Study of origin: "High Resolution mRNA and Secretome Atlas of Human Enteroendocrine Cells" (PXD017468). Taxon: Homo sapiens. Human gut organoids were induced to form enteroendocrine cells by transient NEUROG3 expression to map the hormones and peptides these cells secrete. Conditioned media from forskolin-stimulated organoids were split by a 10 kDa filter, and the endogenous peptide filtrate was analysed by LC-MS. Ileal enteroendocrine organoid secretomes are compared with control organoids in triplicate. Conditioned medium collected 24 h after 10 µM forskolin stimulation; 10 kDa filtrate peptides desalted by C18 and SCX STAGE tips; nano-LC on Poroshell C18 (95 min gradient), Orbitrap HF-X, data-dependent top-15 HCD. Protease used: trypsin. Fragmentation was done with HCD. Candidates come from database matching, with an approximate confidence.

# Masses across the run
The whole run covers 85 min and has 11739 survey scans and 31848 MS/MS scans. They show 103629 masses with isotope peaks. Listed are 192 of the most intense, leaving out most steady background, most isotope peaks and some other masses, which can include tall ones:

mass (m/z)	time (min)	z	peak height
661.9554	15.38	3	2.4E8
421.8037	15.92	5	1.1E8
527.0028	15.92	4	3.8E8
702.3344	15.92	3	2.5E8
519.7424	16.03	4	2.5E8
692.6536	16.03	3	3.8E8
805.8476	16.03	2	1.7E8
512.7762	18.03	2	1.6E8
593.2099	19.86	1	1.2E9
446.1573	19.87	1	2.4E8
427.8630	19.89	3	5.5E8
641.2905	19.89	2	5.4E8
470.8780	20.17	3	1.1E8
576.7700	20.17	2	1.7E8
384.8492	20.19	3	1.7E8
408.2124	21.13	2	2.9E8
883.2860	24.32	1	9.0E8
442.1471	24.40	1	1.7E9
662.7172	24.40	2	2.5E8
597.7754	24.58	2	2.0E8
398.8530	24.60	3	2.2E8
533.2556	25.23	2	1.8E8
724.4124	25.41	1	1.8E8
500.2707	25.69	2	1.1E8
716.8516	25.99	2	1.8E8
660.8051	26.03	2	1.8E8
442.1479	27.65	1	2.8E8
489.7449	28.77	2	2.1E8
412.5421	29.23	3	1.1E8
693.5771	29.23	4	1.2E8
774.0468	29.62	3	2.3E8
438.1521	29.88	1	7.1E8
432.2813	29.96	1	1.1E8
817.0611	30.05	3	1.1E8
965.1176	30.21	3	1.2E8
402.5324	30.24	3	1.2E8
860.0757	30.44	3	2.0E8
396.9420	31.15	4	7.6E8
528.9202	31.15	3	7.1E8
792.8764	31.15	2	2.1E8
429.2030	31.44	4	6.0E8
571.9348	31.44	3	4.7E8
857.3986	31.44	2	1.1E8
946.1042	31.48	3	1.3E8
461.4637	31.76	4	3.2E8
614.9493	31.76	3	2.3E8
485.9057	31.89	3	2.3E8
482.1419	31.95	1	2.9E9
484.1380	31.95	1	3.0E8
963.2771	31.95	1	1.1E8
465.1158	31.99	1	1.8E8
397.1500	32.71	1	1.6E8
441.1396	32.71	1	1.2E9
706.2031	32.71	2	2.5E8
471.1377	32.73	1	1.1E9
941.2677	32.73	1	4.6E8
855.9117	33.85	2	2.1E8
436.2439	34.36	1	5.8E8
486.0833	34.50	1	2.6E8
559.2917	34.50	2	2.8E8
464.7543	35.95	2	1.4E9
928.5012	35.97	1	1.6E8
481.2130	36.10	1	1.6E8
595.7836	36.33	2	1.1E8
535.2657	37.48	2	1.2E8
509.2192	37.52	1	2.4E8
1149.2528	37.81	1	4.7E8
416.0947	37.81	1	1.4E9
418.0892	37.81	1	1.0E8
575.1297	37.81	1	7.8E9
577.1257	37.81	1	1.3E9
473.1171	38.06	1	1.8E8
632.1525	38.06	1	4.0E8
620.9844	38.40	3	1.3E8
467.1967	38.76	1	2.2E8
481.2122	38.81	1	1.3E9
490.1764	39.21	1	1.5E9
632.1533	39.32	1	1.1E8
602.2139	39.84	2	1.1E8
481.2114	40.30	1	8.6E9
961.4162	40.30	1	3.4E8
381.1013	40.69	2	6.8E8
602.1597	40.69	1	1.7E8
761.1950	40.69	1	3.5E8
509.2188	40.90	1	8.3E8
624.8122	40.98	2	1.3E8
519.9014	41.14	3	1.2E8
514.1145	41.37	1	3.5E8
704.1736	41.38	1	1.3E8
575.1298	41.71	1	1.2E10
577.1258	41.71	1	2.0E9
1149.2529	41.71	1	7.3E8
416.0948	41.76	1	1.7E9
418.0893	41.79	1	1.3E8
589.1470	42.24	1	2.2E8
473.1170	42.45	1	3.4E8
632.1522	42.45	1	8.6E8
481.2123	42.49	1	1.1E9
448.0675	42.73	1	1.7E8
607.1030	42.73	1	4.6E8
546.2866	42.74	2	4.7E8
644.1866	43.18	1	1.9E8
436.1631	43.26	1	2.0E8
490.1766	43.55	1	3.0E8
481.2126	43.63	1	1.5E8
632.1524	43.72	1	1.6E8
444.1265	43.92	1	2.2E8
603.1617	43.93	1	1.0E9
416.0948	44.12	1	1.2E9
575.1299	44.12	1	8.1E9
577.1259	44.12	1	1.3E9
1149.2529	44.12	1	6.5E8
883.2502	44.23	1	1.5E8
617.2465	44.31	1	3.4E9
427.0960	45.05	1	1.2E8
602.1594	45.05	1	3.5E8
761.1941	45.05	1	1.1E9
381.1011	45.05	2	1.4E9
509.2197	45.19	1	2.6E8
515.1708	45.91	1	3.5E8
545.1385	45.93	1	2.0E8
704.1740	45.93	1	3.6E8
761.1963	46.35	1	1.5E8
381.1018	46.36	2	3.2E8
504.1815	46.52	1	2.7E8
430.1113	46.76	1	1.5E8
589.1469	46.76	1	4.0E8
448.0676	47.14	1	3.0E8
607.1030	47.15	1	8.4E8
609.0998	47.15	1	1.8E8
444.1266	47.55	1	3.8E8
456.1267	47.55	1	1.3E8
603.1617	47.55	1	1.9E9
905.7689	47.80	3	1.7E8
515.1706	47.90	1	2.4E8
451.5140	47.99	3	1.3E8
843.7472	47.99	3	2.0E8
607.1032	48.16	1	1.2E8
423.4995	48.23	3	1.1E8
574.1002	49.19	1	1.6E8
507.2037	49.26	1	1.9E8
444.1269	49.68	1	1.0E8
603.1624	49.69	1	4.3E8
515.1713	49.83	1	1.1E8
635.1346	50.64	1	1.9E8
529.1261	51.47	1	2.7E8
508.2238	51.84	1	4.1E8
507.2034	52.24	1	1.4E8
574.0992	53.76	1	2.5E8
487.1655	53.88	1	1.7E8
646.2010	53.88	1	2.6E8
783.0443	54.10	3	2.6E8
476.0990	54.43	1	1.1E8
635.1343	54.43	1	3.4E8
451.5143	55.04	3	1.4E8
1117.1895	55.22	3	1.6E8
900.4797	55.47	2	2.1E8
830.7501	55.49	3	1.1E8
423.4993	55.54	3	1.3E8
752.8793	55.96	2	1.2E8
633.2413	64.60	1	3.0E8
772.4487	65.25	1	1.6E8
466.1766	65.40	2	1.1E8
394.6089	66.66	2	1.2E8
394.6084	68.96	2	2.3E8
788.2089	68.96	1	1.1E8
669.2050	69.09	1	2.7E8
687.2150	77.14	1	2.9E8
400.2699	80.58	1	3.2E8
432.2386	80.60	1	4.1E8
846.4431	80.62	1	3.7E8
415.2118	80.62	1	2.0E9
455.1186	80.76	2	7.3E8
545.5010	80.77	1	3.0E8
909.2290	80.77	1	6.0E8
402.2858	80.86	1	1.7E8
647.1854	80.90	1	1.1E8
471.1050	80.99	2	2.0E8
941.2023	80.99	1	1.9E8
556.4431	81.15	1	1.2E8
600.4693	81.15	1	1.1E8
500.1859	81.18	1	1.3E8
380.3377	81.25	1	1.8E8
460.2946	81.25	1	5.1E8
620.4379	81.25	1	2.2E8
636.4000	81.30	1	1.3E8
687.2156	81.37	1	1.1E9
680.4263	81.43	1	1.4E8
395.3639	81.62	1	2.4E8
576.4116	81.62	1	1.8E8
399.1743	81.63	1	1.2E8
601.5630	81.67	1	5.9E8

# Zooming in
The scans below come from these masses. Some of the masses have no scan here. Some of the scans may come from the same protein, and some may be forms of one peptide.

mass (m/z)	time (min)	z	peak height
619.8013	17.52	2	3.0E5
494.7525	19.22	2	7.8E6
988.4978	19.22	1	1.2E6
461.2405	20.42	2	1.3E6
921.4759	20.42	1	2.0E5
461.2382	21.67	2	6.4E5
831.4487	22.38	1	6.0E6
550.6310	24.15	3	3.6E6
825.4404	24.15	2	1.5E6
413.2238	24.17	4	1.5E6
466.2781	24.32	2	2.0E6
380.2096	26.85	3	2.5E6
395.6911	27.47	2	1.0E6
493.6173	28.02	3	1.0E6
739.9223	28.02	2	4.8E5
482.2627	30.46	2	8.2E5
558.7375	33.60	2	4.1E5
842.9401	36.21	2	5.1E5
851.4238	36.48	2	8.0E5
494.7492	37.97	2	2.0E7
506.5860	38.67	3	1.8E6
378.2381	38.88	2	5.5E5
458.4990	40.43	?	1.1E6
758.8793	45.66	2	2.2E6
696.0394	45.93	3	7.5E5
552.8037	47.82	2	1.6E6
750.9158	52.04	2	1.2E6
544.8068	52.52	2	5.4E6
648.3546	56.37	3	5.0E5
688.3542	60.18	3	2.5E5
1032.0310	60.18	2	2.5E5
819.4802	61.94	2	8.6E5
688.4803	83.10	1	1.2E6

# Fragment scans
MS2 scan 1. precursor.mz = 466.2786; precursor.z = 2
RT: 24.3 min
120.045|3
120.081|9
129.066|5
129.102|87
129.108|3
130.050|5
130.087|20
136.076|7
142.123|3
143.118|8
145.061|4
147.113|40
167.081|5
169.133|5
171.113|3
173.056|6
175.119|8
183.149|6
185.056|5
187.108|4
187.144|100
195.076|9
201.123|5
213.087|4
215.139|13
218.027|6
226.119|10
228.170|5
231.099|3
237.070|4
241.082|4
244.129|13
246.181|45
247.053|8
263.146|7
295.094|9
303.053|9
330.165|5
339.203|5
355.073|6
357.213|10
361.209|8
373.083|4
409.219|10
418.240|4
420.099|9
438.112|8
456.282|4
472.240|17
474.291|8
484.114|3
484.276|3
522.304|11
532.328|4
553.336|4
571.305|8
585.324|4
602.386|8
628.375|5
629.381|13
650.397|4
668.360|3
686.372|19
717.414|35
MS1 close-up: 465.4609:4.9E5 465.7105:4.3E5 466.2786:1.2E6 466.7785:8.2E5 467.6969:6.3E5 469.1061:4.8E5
Marked peaks: y1 (147.11), y2 (246.18), y3 (361.21), y4 (474.29), y5 (602.39), y6 (717.41), b2 (215.14), b3 (330.17), b6 (686.37), y1-H2O (129.10), y1-NH3 (130.09), y2-H2O (228.17), y4-H2O (456.28), b5-H2O (553.34), b6-H2O (668.36), a2 (187.14), int. DK (244.13), int. LDK (357.21), int. DKLD (472.24)
Candidate: TLDKLDVK, very strong, 99%
Protein: Phosphoglycerate kinase 1 (PGK1, P00558)

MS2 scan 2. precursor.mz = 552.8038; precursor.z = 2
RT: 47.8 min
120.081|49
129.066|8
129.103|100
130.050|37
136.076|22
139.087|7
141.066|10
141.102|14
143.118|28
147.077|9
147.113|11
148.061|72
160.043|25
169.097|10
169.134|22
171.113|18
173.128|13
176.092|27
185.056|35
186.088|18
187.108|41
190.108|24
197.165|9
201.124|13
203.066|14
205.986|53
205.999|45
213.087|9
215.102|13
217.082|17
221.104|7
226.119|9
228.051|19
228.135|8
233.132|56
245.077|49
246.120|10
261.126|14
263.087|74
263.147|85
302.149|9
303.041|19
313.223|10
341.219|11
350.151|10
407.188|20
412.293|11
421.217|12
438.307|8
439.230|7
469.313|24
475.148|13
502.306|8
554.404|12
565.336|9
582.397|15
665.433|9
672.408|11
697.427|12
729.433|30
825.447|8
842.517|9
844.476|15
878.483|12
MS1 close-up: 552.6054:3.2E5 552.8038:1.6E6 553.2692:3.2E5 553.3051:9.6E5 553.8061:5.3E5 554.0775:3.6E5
Marked peaks: y1 (148.06), y2 (263.09), y8 (844.48), b2 (261.13), b4 (502.31), b6 (672.41), b7 (729.43), b8 (842.52), y1-H2O (130.05), y2-H2O (245.08), b4-CH4SO (438.31), b7-CH4SO (665.43), a2 (233.13), int. GLG (228.14), int. LGLG (341.22), int. IKLG (412.29)
Candidate: M(ox)IKLGLGIDE, very strong, 99%
Protein: Heat shock protein HSP 90-beta (HSP90AB1, P08238) (or a close relative)

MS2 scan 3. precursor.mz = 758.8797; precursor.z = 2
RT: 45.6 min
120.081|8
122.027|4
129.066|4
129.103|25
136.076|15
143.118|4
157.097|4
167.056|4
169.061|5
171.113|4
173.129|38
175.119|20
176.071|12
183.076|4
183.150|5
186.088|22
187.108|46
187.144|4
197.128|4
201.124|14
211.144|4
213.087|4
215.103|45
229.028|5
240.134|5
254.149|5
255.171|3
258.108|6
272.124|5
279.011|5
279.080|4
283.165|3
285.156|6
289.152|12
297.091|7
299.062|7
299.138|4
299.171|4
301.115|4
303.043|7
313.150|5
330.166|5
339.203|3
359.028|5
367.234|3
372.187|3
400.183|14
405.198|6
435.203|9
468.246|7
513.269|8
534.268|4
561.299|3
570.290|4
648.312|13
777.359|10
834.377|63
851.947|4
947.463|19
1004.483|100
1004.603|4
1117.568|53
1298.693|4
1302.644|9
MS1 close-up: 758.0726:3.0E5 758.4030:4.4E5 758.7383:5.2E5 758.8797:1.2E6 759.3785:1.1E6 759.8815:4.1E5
Marked peaks: y1 (175.12), y3 (435.20), y4 (534.27), y5 (648.31), y6 (777.36), y7 (834.38), y8 (947.46), y9 (1004.48), y10 (1117.57), y12 (1302.64), b2 (215.10), b3 (272.12), b4 (400.18), b5 (513.27), b6 (570.29), a2 (187.11), a4 (372.19), int. VG-CO (129.10), int. LG-CO (143.12), int. VG (157.10), int. LG (171.11), int. GQ (186.09), int. VGQ (285.16), int. GQL (299.17), int. GEN (301.12)
Candidate: DVGQLGLGENVMER, very strong, 99%
Protein: Regulator of chromosome condensation (RCC1, P18754)

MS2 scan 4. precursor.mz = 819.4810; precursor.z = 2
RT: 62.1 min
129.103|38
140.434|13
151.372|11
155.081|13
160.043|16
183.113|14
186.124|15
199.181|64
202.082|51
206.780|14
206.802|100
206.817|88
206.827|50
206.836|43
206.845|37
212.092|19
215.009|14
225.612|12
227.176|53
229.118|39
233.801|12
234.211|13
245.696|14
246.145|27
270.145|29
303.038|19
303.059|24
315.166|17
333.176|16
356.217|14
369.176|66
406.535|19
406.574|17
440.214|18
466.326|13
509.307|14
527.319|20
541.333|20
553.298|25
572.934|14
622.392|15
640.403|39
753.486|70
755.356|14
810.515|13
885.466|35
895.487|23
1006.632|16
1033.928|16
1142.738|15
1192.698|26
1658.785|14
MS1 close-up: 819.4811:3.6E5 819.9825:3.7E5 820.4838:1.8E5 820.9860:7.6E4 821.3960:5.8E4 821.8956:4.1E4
Marked peaks: y2 (246.15), y3 (333.18), y9 (885.47), b2 (227.18), b3 (356.22), b5 (541.33), b6 (640.40), b7 (753.49), b10 (1006.63), b12 (1192.70), y2-NH3 (229.12), y3-H2O (315.17), b6-H2O (622.39), a2 (199.18), int. PGVD (369.18), int. PGVDA (440.21), int. PGVDAL (553.30)
Candidate: LLEGKVLPGVDALSNI, very strong, 99%
Protein: Phosphoglycerate kinase 1 (PGK1, P00558)

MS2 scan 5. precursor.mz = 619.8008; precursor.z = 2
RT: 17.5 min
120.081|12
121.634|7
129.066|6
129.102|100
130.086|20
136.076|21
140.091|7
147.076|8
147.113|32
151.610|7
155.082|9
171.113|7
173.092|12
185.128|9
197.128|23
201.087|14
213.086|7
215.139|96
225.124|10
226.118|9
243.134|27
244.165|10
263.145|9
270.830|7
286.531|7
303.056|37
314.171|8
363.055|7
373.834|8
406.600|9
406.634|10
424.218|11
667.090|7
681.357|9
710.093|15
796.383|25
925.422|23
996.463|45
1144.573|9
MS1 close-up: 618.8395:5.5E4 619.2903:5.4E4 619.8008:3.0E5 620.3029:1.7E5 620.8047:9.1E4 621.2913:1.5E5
Marked peaks: y1 (147.11), y3 (424.22), y5 (681.36), y6 (796.38), y7 (925.42), y8 (996.46), b2 (243.13), b3 (314.17), y1-H2O (129.10), y1-NH3 (130.09), b2-H2O (225.12), a2 (215.14), int. AE-CO (173.09), int. LA (185.13), int. AE (201.09), Y immonium (136.08)
Candidate: ELAEDKENYK, very strong, 99%
Protein: Heat shock protein HSP 90-beta (HSP90AB1, P08238) (or a close relative)

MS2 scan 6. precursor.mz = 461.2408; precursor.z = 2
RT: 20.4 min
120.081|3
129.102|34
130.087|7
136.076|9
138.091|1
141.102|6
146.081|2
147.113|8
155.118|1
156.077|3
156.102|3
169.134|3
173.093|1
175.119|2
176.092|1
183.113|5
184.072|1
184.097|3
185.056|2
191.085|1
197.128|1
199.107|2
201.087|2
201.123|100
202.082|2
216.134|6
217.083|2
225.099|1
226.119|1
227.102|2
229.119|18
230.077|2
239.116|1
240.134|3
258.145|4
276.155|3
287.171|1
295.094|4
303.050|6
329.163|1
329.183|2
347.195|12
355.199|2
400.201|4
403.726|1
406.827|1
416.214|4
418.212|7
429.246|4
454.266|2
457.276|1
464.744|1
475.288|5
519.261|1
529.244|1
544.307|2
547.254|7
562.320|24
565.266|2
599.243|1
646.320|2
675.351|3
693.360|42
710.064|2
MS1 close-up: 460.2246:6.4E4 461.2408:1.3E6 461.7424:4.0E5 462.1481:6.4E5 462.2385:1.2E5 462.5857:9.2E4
Marked peaks: y1 (147.11), y2 (276.16), y3 (347.20), y4 (475.29), y5 (562.32), y6 (693.36), y7^2+ (403.73), b2 (229.12), b6 (646.32), y1-H2O (129.10), y1-NH3 (130.09), y2-H2O (258.15), y3-H2O (329.18), y4-H2O (457.28), y5-H2O (544.31), y6-H2O (675.35), a2 (201.12), int. AE-CO (173.09), int. AE (201.09), int. SK (216.13), int. SKA (287.17), int. SKAE (416.21), int. MSKA (418.21)
Candidate: DLMSKAEK, very strong, 99%
Protein: Phosphoglycerate kinase 1 (PGK1, P00558)

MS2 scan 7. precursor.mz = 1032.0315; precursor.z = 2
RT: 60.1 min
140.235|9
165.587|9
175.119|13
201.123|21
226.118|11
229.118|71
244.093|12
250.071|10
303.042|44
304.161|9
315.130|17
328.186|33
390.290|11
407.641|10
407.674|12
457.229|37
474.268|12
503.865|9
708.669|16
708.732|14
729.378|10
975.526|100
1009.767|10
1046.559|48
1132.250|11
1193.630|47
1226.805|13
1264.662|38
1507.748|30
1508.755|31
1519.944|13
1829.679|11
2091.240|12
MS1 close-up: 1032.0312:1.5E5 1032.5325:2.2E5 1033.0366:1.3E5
Marked peaks: y1 (175.12), y2 (304.16), y4 (474.27), y8 (975.53), y9 (1046.56), y10 (1193.63), y11 (1264.66), y13 (1507.75), b2 (229.12), b3 (328.19), b4 (457.23), a2 (201.12), int. PQ (226.12), int. NE (244.09), int. NEA (315.13), y13 isotope (1508.76)
Candidate: DLVEVNEAFAPQYLAVER, very strong, 99%
Protein: 3-ketoacyl-CoA thiolase, mitochondrial (ACAA2, P42765)

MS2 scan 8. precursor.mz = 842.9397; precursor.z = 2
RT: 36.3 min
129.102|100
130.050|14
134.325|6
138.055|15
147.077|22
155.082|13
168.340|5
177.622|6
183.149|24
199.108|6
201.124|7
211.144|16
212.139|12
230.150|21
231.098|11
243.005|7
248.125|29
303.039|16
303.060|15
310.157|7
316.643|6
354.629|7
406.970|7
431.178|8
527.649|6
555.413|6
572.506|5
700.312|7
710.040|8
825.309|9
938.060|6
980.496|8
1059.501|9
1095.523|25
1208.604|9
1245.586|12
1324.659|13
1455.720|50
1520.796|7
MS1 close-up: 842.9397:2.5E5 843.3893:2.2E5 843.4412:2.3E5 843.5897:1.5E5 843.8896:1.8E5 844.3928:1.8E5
Marked peaks: y1 (147.08), y2 (248.13), y9 (1059.50), y10 (1245.59), y12 (1455.72), b2 (230.15), b11 (1324.66), y1-NH3 (130.05), y2-NH3 (231.10), b2-H2O (212.14), b13-H2O (1520.80)
Candidate: TKPIWTRNPDDITQ, strong, 90%
Protein: Heat shock protein HSP 90-beta (HSP90AB1, P08238) (or a close relative)

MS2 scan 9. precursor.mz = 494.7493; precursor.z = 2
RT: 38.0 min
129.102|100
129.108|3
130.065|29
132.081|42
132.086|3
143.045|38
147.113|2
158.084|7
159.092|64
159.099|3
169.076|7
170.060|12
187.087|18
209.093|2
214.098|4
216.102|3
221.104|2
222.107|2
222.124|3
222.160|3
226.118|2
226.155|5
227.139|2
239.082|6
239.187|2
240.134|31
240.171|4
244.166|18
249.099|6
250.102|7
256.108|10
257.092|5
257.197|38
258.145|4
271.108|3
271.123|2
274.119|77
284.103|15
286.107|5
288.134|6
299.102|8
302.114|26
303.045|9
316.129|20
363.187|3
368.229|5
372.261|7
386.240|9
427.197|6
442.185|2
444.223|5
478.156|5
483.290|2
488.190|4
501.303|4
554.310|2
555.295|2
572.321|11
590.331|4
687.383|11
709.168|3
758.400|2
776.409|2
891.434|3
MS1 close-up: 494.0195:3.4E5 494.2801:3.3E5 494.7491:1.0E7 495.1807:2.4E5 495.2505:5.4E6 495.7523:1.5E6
Marked peaks: y1 (147.11), y2 (244.17), y3 (372.26), y4 (501.30), y1-H2O (129.10), y2-H2O (226.16), y2-NH3 (227.14), y4-H2O (483.29), b2-H2O (226.12)
Candidate: KDDEEKPK, weak, 60%
Protein: Heat shock protein HSP 90-beta (HSP90AB1, P08238) (or a close relative), if the peptide is right

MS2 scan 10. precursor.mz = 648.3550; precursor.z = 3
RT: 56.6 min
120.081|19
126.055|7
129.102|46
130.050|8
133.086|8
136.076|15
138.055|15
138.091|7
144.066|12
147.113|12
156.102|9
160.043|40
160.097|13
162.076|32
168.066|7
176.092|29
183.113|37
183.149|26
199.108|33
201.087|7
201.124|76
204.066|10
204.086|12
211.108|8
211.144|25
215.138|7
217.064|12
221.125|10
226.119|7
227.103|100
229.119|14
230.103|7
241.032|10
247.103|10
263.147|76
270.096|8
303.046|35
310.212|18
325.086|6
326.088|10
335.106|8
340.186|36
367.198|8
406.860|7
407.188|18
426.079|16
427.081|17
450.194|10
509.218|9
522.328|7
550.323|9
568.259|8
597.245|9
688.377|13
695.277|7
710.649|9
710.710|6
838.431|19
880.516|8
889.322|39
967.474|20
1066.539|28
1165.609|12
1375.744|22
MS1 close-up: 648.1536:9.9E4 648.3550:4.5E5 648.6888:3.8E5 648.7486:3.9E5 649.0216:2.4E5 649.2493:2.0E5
Marked peaks: y1 (147.11), y3 (367.20), y7 (838.43), y8 (967.47), y9 (1066.54), y10 (1165.61), y12 (1375.74), y12^2+ (688.38), b2 (229.12), y1-H2O (129.10), b2-H2O (211.11), a2 (201.12), int. PLV (310.21), int. PEL (340.19), int. PELPL (550.32), Y immonium (136.08)
Candidate: EVPELPLVVEDKVEGYK, very strong, 99%
Protein: Large ribosomal subunit protein uL4 (RPL4, P36578)

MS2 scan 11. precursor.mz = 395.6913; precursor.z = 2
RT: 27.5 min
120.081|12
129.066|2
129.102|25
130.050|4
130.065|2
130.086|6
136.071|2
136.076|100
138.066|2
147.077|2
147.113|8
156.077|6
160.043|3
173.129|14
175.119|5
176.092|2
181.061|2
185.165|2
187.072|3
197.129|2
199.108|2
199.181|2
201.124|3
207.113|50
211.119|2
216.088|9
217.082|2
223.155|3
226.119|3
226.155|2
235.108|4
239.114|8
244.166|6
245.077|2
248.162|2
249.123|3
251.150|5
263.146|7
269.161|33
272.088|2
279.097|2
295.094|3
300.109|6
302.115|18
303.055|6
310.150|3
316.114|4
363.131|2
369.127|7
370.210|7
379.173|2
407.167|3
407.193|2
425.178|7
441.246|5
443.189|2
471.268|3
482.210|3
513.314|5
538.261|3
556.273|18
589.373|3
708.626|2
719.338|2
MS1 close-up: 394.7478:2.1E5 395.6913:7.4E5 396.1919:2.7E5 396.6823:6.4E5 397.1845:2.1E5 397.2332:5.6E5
Marked peaks: y2 (269.16), y3 (370.21), y4 (441.25), y5 (556.27), y6 (719.34), b2 (235.11), y2-H2O (251.15), y5-H2O (538.26), a2 (207.11), int. DA (187.07), int. TH-CO (211.12), int. TH (239.11), int. YD (279.10), int. ATH (310.15), int. DATH (425.18), Y immonium (136.08)
Candidate: AYDATHL, very strong, 98%
Protein: S-formylglutathione hydrolase (ESD, P10768)

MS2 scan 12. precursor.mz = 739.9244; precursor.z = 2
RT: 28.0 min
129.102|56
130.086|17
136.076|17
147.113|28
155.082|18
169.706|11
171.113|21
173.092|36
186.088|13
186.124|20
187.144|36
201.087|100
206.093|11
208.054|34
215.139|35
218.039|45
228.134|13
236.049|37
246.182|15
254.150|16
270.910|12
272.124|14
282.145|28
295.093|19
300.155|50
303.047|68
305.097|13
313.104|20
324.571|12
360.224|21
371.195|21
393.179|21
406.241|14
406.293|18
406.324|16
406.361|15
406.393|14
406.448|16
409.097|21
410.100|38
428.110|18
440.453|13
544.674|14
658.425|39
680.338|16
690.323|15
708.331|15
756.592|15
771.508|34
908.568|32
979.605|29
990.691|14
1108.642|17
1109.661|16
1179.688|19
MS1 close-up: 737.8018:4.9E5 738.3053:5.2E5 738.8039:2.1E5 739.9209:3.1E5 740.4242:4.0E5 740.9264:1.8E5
Marked peaks: y1 (147.11), y2 (246.18), y3 (360.22), y6 (658.43), y7 (771.51), y8 (908.57), y9 (979.61), y10 (1108.64), y11 (1179.69), b2 (201.09), b3 (300.16), b4 (371.20), b7 (708.33), y1-H2O (129.10), y1-NH3 (130.09), b3-H2O (282.15), b7-H2O (690.32), a2 (173.09), a7 (680.34), int. AEA (272.12)
Candidate: EAVAEAHLGKLNVK, very strong, 99%
Protein: Adenosylhomocysteinase (AHCY, P23526)

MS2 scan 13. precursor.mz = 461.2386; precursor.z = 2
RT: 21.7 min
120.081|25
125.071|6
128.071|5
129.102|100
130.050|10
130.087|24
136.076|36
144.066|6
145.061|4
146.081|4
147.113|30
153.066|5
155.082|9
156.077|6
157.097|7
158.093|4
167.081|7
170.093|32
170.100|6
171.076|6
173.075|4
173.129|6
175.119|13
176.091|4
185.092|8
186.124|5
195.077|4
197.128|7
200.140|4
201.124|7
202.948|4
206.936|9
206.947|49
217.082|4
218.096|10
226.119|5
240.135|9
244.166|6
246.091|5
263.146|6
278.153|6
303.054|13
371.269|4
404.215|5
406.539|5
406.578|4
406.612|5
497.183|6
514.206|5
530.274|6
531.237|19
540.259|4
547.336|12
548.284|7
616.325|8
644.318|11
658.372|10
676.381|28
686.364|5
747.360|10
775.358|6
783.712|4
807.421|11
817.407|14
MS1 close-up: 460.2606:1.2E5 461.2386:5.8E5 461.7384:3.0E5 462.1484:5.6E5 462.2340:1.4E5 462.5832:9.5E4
Marked peaks: y1 (147.11), y2 (278.15), y4 (547.34), y5 (676.38), y6 (807.42), y6^2+ (404.22), b2 (246.09), b4 (531.24), b5 (644.32), b6 (775.36), y1-H2O (129.10), y1-NH3 (130.09), y5-H2O (658.37), b4-NH3 (514.21), a2 (218.10), a5 (616.33), a6 (747.36), int. MERI (530.27)
Candidate: NMERIMK, very strong, 99%
Protein: Heat shock protein HSP 90-beta (HSP90AB1, P08238) (or a close relative)

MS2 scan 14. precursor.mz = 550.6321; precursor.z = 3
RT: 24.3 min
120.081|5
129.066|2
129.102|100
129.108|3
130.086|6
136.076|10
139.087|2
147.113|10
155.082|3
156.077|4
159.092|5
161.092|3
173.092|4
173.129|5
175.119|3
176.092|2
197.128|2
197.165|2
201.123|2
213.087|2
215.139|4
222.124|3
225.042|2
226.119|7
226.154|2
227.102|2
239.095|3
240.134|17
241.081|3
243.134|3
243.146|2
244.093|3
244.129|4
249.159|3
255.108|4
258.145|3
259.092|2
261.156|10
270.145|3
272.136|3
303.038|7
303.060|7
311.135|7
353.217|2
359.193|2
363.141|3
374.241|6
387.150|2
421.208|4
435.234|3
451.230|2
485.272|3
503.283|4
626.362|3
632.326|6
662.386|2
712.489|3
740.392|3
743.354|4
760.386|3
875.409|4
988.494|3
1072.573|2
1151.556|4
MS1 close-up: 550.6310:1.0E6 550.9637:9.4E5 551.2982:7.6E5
Marked peaks: y1 (147.11), y2 (261.16), y3 (374.24), y4 (503.28), y5 (632.33), y6 (760.39), y7 (875.41), y8 (988.49), y9 (1151.56), b5 (662.39), y1-H2O (129.10), y1-NH3 (130.09), y2-H2O (243.15), y2-NH3 (244.13), y4-H2O (485.27), y6-NH3 (743.35), b3-H2O (353.22), int. QEE (387.15), int. EKY (421.21), Y immonium (136.08)
Candidate: IKEKYIDQEELNK, very strong, 99%
Protein: Heat shock protein HSP 90-beta (HSP90AB1, P08238) (or a close relative)

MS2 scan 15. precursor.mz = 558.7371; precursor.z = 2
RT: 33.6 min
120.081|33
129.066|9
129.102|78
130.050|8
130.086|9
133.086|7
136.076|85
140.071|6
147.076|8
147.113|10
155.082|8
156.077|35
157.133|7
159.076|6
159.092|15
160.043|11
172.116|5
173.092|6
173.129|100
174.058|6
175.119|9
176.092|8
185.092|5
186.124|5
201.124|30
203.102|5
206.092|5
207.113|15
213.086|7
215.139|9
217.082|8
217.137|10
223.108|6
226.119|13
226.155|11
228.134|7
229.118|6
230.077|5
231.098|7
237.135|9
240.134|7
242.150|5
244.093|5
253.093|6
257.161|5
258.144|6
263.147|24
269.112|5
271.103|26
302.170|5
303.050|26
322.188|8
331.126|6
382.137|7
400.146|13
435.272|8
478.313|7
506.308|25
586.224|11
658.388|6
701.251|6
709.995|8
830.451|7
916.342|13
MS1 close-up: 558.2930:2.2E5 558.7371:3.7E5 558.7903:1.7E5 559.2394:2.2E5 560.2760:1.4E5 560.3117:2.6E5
Marked peaks: y1 (156.08), y2 (271.10), y3 (400.15), y4 (586.22), y5 (701.25), y7 (916.34), b2 (201.12), b3 (302.17), y2-H2O (253.09), y3-H2O (382.14), a2 (173.13), int. TND (331.13), W immonium (159.09)
Candidate: SLTNDWEDH, very strong, 99%
Protein: Heat shock protein HSP 90-beta (HSP90AB1, P08238) (or a close relative)

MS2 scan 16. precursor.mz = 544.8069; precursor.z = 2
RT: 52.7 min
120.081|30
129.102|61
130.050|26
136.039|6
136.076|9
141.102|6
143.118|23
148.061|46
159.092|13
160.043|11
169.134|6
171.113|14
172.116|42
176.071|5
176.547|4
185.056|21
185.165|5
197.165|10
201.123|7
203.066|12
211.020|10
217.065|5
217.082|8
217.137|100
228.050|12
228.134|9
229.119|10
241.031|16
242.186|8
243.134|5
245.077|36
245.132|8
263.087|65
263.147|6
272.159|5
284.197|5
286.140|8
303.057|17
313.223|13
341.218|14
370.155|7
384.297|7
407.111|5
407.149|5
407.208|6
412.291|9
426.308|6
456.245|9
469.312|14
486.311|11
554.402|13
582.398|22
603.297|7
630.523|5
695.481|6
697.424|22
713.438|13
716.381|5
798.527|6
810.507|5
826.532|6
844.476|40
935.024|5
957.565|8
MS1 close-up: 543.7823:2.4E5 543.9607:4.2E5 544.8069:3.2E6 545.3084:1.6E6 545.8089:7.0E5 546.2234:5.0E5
Compared with scan 2, the neutral mass is about 15.99 Da lighter. Shared peaks include that scan's y1, y2 and y8. Shifted by that mass: scan 2's b2 to 245.13, b4 to 486.31, b7 to 713.44.
Marked peaks: y1 (148.06), y2 (263.09), y6 (603.30), y7 (716.38), y8 (844.48), y9 (957.57), b2 (245.13), b4 (486.31), b7 (713.44), y1-H2O (130.05), y2-H2O (245.08), a2 (217.14), int. GLG (228.13), int. LGL (284.20), int. GID (286.14), int. LGLG (341.22), int. IKLG (412.29)
Candidate: MIKLGLGIDE, very strong, 99%
Protein: Heat shock protein HSP 90-beta (HSP90AB1, P08238) (or a close relative)

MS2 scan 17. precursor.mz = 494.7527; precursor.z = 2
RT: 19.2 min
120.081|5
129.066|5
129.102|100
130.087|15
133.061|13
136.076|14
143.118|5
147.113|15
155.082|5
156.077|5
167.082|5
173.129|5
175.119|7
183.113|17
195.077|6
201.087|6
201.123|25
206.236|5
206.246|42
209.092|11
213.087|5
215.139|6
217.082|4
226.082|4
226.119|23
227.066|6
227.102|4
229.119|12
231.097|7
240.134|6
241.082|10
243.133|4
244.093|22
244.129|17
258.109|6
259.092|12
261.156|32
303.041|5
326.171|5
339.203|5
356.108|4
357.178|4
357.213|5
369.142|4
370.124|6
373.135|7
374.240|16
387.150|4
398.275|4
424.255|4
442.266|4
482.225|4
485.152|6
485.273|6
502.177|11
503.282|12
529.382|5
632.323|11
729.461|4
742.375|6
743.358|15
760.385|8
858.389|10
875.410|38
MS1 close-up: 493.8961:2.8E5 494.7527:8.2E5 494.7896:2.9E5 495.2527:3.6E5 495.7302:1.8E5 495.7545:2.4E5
Compared with scan 14, this peptide measures about 661.38 Da lighter. Recurring here: scan 14's y1, y2, y3, y4, y5, y6 and y7.
Marked peaks: y1 (147.11), y2 (261.16), y3 (374.24), y4 (503.28), y5 (632.32), y6 (760.39), y7 (875.41), b2 (229.12), b3 (357.18), y1-H2O (129.10), y1-NH3 (130.09), y2-NH3 (244.13), y3-NH3 (357.21), y4-H2O (485.27), y6-H2O (742.38), y6-NH3 (743.36), y7-NH3 (858.39), a2 (201.12), int. QEE-H2O (369.14), int. DQE (373.14), int. QEE (387.15), int. DQEE (502.18)
Candidate: IDQEELNK, very strong, 99%
Protein: Heat shock protein HSP 90-beta (HSP90AB1, P08238) (or a close relative)

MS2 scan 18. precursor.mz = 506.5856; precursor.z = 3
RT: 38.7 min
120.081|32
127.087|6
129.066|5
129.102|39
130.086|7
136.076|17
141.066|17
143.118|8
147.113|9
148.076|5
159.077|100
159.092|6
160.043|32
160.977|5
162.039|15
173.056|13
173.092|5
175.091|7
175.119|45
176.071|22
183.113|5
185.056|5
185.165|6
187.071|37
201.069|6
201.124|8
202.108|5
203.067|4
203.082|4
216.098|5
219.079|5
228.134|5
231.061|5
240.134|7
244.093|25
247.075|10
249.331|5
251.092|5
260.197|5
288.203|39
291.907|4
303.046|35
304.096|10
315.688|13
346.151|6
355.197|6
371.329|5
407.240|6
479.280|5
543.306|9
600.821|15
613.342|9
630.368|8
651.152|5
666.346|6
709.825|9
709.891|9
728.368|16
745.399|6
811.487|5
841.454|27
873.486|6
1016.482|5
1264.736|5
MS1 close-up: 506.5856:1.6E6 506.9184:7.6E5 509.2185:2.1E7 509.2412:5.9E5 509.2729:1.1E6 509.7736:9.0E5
Marked peaks: y1 (175.12), y2 (288.20), y5 (630.37), y5^2+ (315.69), y6 (745.40), y8^2+ (479.28), y10^2+ (543.31), y11^2+ (600.82), y12^2+ (666.35), b2 (187.07), y5-NH3 (613.34), y6-NH3 (728.37), y7-NH3 (841.45), a2 (159.08), int. GA (129.07), int. DG (173.06), int. MD-CO (219.08), int. GAV (228.13), int. DGA (244.09), int. MD (247.08), int. MDG (304.10)
Candidate: DAMDGAVLDGRELR, very strong, 99%
Protein: Serine/arginine-rich splicing factor 2 (SRSF2, Q01130)

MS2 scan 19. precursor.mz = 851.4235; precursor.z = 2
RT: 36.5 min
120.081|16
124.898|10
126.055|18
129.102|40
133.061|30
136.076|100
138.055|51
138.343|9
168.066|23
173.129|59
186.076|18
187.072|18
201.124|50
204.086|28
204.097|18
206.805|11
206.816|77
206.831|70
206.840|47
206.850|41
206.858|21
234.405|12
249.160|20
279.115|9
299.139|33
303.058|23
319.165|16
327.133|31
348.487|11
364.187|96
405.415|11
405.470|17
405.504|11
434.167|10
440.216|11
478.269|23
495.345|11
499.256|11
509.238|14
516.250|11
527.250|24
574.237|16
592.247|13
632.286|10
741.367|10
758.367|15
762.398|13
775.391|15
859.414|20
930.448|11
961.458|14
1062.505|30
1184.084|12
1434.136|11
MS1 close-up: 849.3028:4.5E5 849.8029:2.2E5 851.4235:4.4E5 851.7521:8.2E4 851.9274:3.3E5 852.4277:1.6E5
Marked peaks: y1 (133.06), y2 (204.10), y7 (775.39), y9 (961.46), y10 (1062.51), b2 (201.12), b3 (364.19), b4 (527.25), y2-NH3 (187.07), y7-NH3 (758.37), b4-H2O (509.24), a2 (173.13), a4 (499.26), int. IYY (440.22), Y immonium (136.08)
Candidate: SIYYITGESKEQVAN, very strong, 99%
Protein: Heat shock protein HSP 90-beta (HSP90AB1, P08238) (or a close relative)

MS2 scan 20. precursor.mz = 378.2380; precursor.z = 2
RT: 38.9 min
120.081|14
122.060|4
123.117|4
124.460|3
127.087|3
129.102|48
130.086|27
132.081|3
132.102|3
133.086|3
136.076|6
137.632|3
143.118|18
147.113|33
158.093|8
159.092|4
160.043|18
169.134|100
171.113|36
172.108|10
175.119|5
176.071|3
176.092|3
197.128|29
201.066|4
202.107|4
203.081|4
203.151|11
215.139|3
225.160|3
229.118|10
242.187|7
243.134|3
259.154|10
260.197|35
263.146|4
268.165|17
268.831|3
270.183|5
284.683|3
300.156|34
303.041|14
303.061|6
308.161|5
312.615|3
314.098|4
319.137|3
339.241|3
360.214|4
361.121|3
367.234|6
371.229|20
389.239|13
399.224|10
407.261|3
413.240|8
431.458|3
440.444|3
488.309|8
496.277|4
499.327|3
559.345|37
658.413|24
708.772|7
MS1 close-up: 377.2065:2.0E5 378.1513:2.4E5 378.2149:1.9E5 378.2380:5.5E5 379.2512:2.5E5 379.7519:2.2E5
Marked peaks: y1 (147.11), y2 (260.20), y3 (389.24), y4 (488.31), y5 (559.35), y6 (658.41), b2 (197.13), b3 (268.17), b4 (367.23), b5 (496.28), y1-H2O (129.10), y1-NH3 (130.09), y2-H2O (242.19), y3-H2O (371.23), a2 (169.13), a4 (339.24), int. VA-CO (143.12), int. VA (171.11), int. EL-CO (215.14), int. VE (229.12), int. EL (243.13), int. VAV (270.18), int. AVE (300.16), int. VAVE (399.22), int. AVEL (413.24)
Candidate: PVAVELK, very strong, 99%
Protein: Phosphoglycerate kinase 1 (PGK1, P00558) (or a close relative)

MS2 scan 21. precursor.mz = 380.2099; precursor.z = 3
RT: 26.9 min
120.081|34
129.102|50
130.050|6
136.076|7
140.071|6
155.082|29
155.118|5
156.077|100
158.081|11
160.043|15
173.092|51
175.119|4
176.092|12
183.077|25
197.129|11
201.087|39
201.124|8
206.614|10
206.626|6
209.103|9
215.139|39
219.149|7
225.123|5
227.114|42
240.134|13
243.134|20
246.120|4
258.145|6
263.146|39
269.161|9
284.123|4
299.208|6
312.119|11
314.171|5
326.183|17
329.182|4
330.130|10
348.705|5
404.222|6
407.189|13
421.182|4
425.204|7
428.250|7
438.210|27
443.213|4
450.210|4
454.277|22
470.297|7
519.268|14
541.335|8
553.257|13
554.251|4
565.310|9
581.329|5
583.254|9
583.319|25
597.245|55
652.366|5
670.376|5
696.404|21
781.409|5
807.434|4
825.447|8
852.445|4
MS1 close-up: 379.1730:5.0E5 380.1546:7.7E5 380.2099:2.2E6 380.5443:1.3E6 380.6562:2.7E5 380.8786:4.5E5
Marked peaks: no assignments
Candidate: no confident match

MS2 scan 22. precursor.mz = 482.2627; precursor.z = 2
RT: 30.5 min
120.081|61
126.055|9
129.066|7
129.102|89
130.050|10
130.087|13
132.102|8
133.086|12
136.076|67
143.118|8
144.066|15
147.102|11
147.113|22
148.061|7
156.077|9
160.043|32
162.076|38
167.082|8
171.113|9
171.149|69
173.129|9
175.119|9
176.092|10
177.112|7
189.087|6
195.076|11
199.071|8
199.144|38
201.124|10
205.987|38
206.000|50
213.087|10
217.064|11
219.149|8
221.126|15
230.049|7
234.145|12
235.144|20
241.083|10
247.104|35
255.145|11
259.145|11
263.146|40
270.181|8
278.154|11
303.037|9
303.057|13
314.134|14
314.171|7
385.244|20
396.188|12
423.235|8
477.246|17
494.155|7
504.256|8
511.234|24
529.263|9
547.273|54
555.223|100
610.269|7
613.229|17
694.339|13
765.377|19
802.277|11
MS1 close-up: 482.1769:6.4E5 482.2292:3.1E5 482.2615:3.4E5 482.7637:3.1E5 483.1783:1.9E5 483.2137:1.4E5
Marked peaks: y1 (147.11), y2 (234.15), y5 (547.27), y6 (694.34), y7 (765.38), b2 (199.14), b3 (270.18), y1-H2O (129.10), y1-NH3 (130.09), y5-H2O (529.26), a2 (171.15), int. PTD (314.13), F immonium (120.08)
Candidate: VVAFPTDSK, very strong, 99%
Protein: Suppressor of tumorigenicity 14 protein (ST14, Q9Y5Y6)

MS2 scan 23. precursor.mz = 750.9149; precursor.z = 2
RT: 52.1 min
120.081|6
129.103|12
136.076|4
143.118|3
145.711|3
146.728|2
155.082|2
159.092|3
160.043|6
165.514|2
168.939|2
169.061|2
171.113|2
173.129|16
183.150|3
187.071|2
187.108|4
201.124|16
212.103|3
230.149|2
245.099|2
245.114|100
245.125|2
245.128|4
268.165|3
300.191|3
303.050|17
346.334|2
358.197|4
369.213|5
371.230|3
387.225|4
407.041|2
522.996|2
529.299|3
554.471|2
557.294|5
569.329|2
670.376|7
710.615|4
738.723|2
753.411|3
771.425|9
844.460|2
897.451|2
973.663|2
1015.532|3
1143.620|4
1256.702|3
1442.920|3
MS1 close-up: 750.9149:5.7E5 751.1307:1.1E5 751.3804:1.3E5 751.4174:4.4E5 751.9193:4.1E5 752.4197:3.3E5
Marked peaks: y2 (245.11), y3 (358.20), y9 (1015.53), b2 (201.12), b3 (300.19), b4 (387.23), b11 (1143.62), b12 (1256.70), y8-NH3 (897.45), b4-H2O (369.21), b6-H2O (569.33), a2 (173.13), int. GL-CO (143.12), int. EG-H2O (169.06), int. GL (171.11), int. EG (187.07), int. VS (187.11), int. TK (230.15)
Candidate: SLVSVTKEGLELPE, moderate, 80%
Protein: Heat shock protein HSP 90-beta (HSP90AB1, P08238) (or a close relative), if the peptide is right

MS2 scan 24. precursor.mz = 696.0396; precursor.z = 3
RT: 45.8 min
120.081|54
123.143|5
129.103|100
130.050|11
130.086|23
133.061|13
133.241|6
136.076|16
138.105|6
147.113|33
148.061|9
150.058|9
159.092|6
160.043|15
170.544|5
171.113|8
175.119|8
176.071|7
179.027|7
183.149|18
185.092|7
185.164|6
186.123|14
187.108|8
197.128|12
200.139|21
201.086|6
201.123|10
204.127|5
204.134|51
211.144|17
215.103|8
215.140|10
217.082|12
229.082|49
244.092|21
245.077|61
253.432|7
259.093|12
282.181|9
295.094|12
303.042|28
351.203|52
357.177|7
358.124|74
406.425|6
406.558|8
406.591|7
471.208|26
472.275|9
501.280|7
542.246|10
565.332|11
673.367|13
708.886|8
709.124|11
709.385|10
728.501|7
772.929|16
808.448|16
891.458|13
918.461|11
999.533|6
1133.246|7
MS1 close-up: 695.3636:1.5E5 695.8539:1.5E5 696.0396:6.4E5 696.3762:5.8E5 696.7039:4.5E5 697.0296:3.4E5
Marked peaks: y1 (147.11), y2 (204.13), y3 (351.20), y5 (565.33), y9 (891.46), y13^2+ (673.37), y14^2+ (708.89), y15^2+ (772.93), y16^2+ (808.45), b2 (229.08), b3 (358.12), b4 (471.21), b5 (542.25), y1-H2O (129.10), y1-NH3 (130.09), y2-H2O (186.12), y2-NH3 (187.11), a2 (201.09), int. VA (171.11), int. TI-H2O (197.13), int. AK (200.14), int. TI (215.14), int. DT (217.08), int. DE (245.08), F immonium (120.08), y14^2+ isotope (709.39)
Candidate: (ac)-ADEIAKAQVARPGGDTIFGK, very strong, 99%
Protein: Adenosine 5'-monophosphoramidase HINT1 (HINT1, P49773)

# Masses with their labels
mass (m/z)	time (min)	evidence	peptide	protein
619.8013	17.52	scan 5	ELAEDKENYK	HSP90AB1 (or a close relative)
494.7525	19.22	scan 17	IDQEELNK	HSP90AB1 (or a close relative)
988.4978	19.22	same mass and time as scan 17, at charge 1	IDQEELNK	HSP90AB1 (or a close relative)
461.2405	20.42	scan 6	DLMSKAEK	PGK1
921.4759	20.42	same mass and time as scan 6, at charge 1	DLMSKAEK	PGK1
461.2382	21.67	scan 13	NMERIMK	HSP90AB1 (or a close relative)
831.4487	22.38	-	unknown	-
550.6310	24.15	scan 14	IKEKYIDQEELNK	HSP90AB1 (or a close relative)
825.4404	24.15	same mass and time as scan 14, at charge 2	IKEKYIDQEELNK	HSP90AB1 (or a close relative)
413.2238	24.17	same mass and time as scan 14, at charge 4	IKEKYIDQEELNK	HSP90AB1 (or a close relative)
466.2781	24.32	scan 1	TLDKLDVK	PGK1
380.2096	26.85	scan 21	unknown	-
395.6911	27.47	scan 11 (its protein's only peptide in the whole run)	AYDATHL	ESD (rests on one peptide)
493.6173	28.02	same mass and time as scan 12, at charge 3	EAVAEAHLGKLNVK	AHCY
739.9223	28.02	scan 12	EAVAEAHLGKLNVK	AHCY
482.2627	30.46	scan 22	VVAFPTDSK	ST14
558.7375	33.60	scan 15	SLTNDWEDH	HSP90AB1 (or a close relative)
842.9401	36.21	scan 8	TKPIWTRNPDDITQ	HSP90AB1 (or a close relative)
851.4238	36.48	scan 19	SIYYITGESKEQVAN	HSP90AB1 (or a close relative)
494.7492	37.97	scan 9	KDDEEKPK (uncertain)	HSP90AB1 (or a close relative), if the peptide is right
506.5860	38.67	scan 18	DAMDGAVLDGRELR	SRSF2
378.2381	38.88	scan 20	PVAVELK	PGK1 (or a close relative)
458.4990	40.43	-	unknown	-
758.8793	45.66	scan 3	DVGQLGLGENVMER	RCC1
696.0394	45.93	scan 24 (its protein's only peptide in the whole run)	(ac)-ADEIAKAQVARPGGDTIFGK	HINT1 (rests on one peptide)
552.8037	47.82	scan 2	M(ox)IKLGLGIDE	HSP90AB1 (or a close relative)
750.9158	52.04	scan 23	SLVSVTKEGLELPE (uncertain)	HSP90AB1 (or a close relative), if the peptide is right
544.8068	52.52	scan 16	MIKLGLGIDE	HSP90AB1 (or a close relative)
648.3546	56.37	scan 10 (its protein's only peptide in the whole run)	EVPELPLVVEDKVEGYK	RPL4 (rests on one peptide)
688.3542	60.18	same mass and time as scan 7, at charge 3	DLVEVNEAFAPQYLAVER	ACAA2
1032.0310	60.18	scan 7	DLVEVNEAFAPQYLAVER	ACAA2
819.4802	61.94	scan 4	LLEGKVLPGVDALSNI	PGK1
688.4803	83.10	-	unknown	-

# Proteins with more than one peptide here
- Scans 1, 4, 6 and 20: 4 peptides of Phosphoglycerate kinase 1 (PGK1, P00558). These scans cover residues 8-15, 80-86, 268-275 and 402-417 of its 417 residues. 1 of the peptides could also come from a close relative.
- Scans 2, 5, 8, 13, 14, 15, 16, 17 and 19: 8 peptides of Heat shock protein HSP 90-beta (HSP90AB1, P08238). These scans cover residues 272-298, 307-315, 418-427, 482-496, 601-607 and 683-692 of its 724 residues. Each could also come from a close relative. Scans 9 and 23 may belong here too.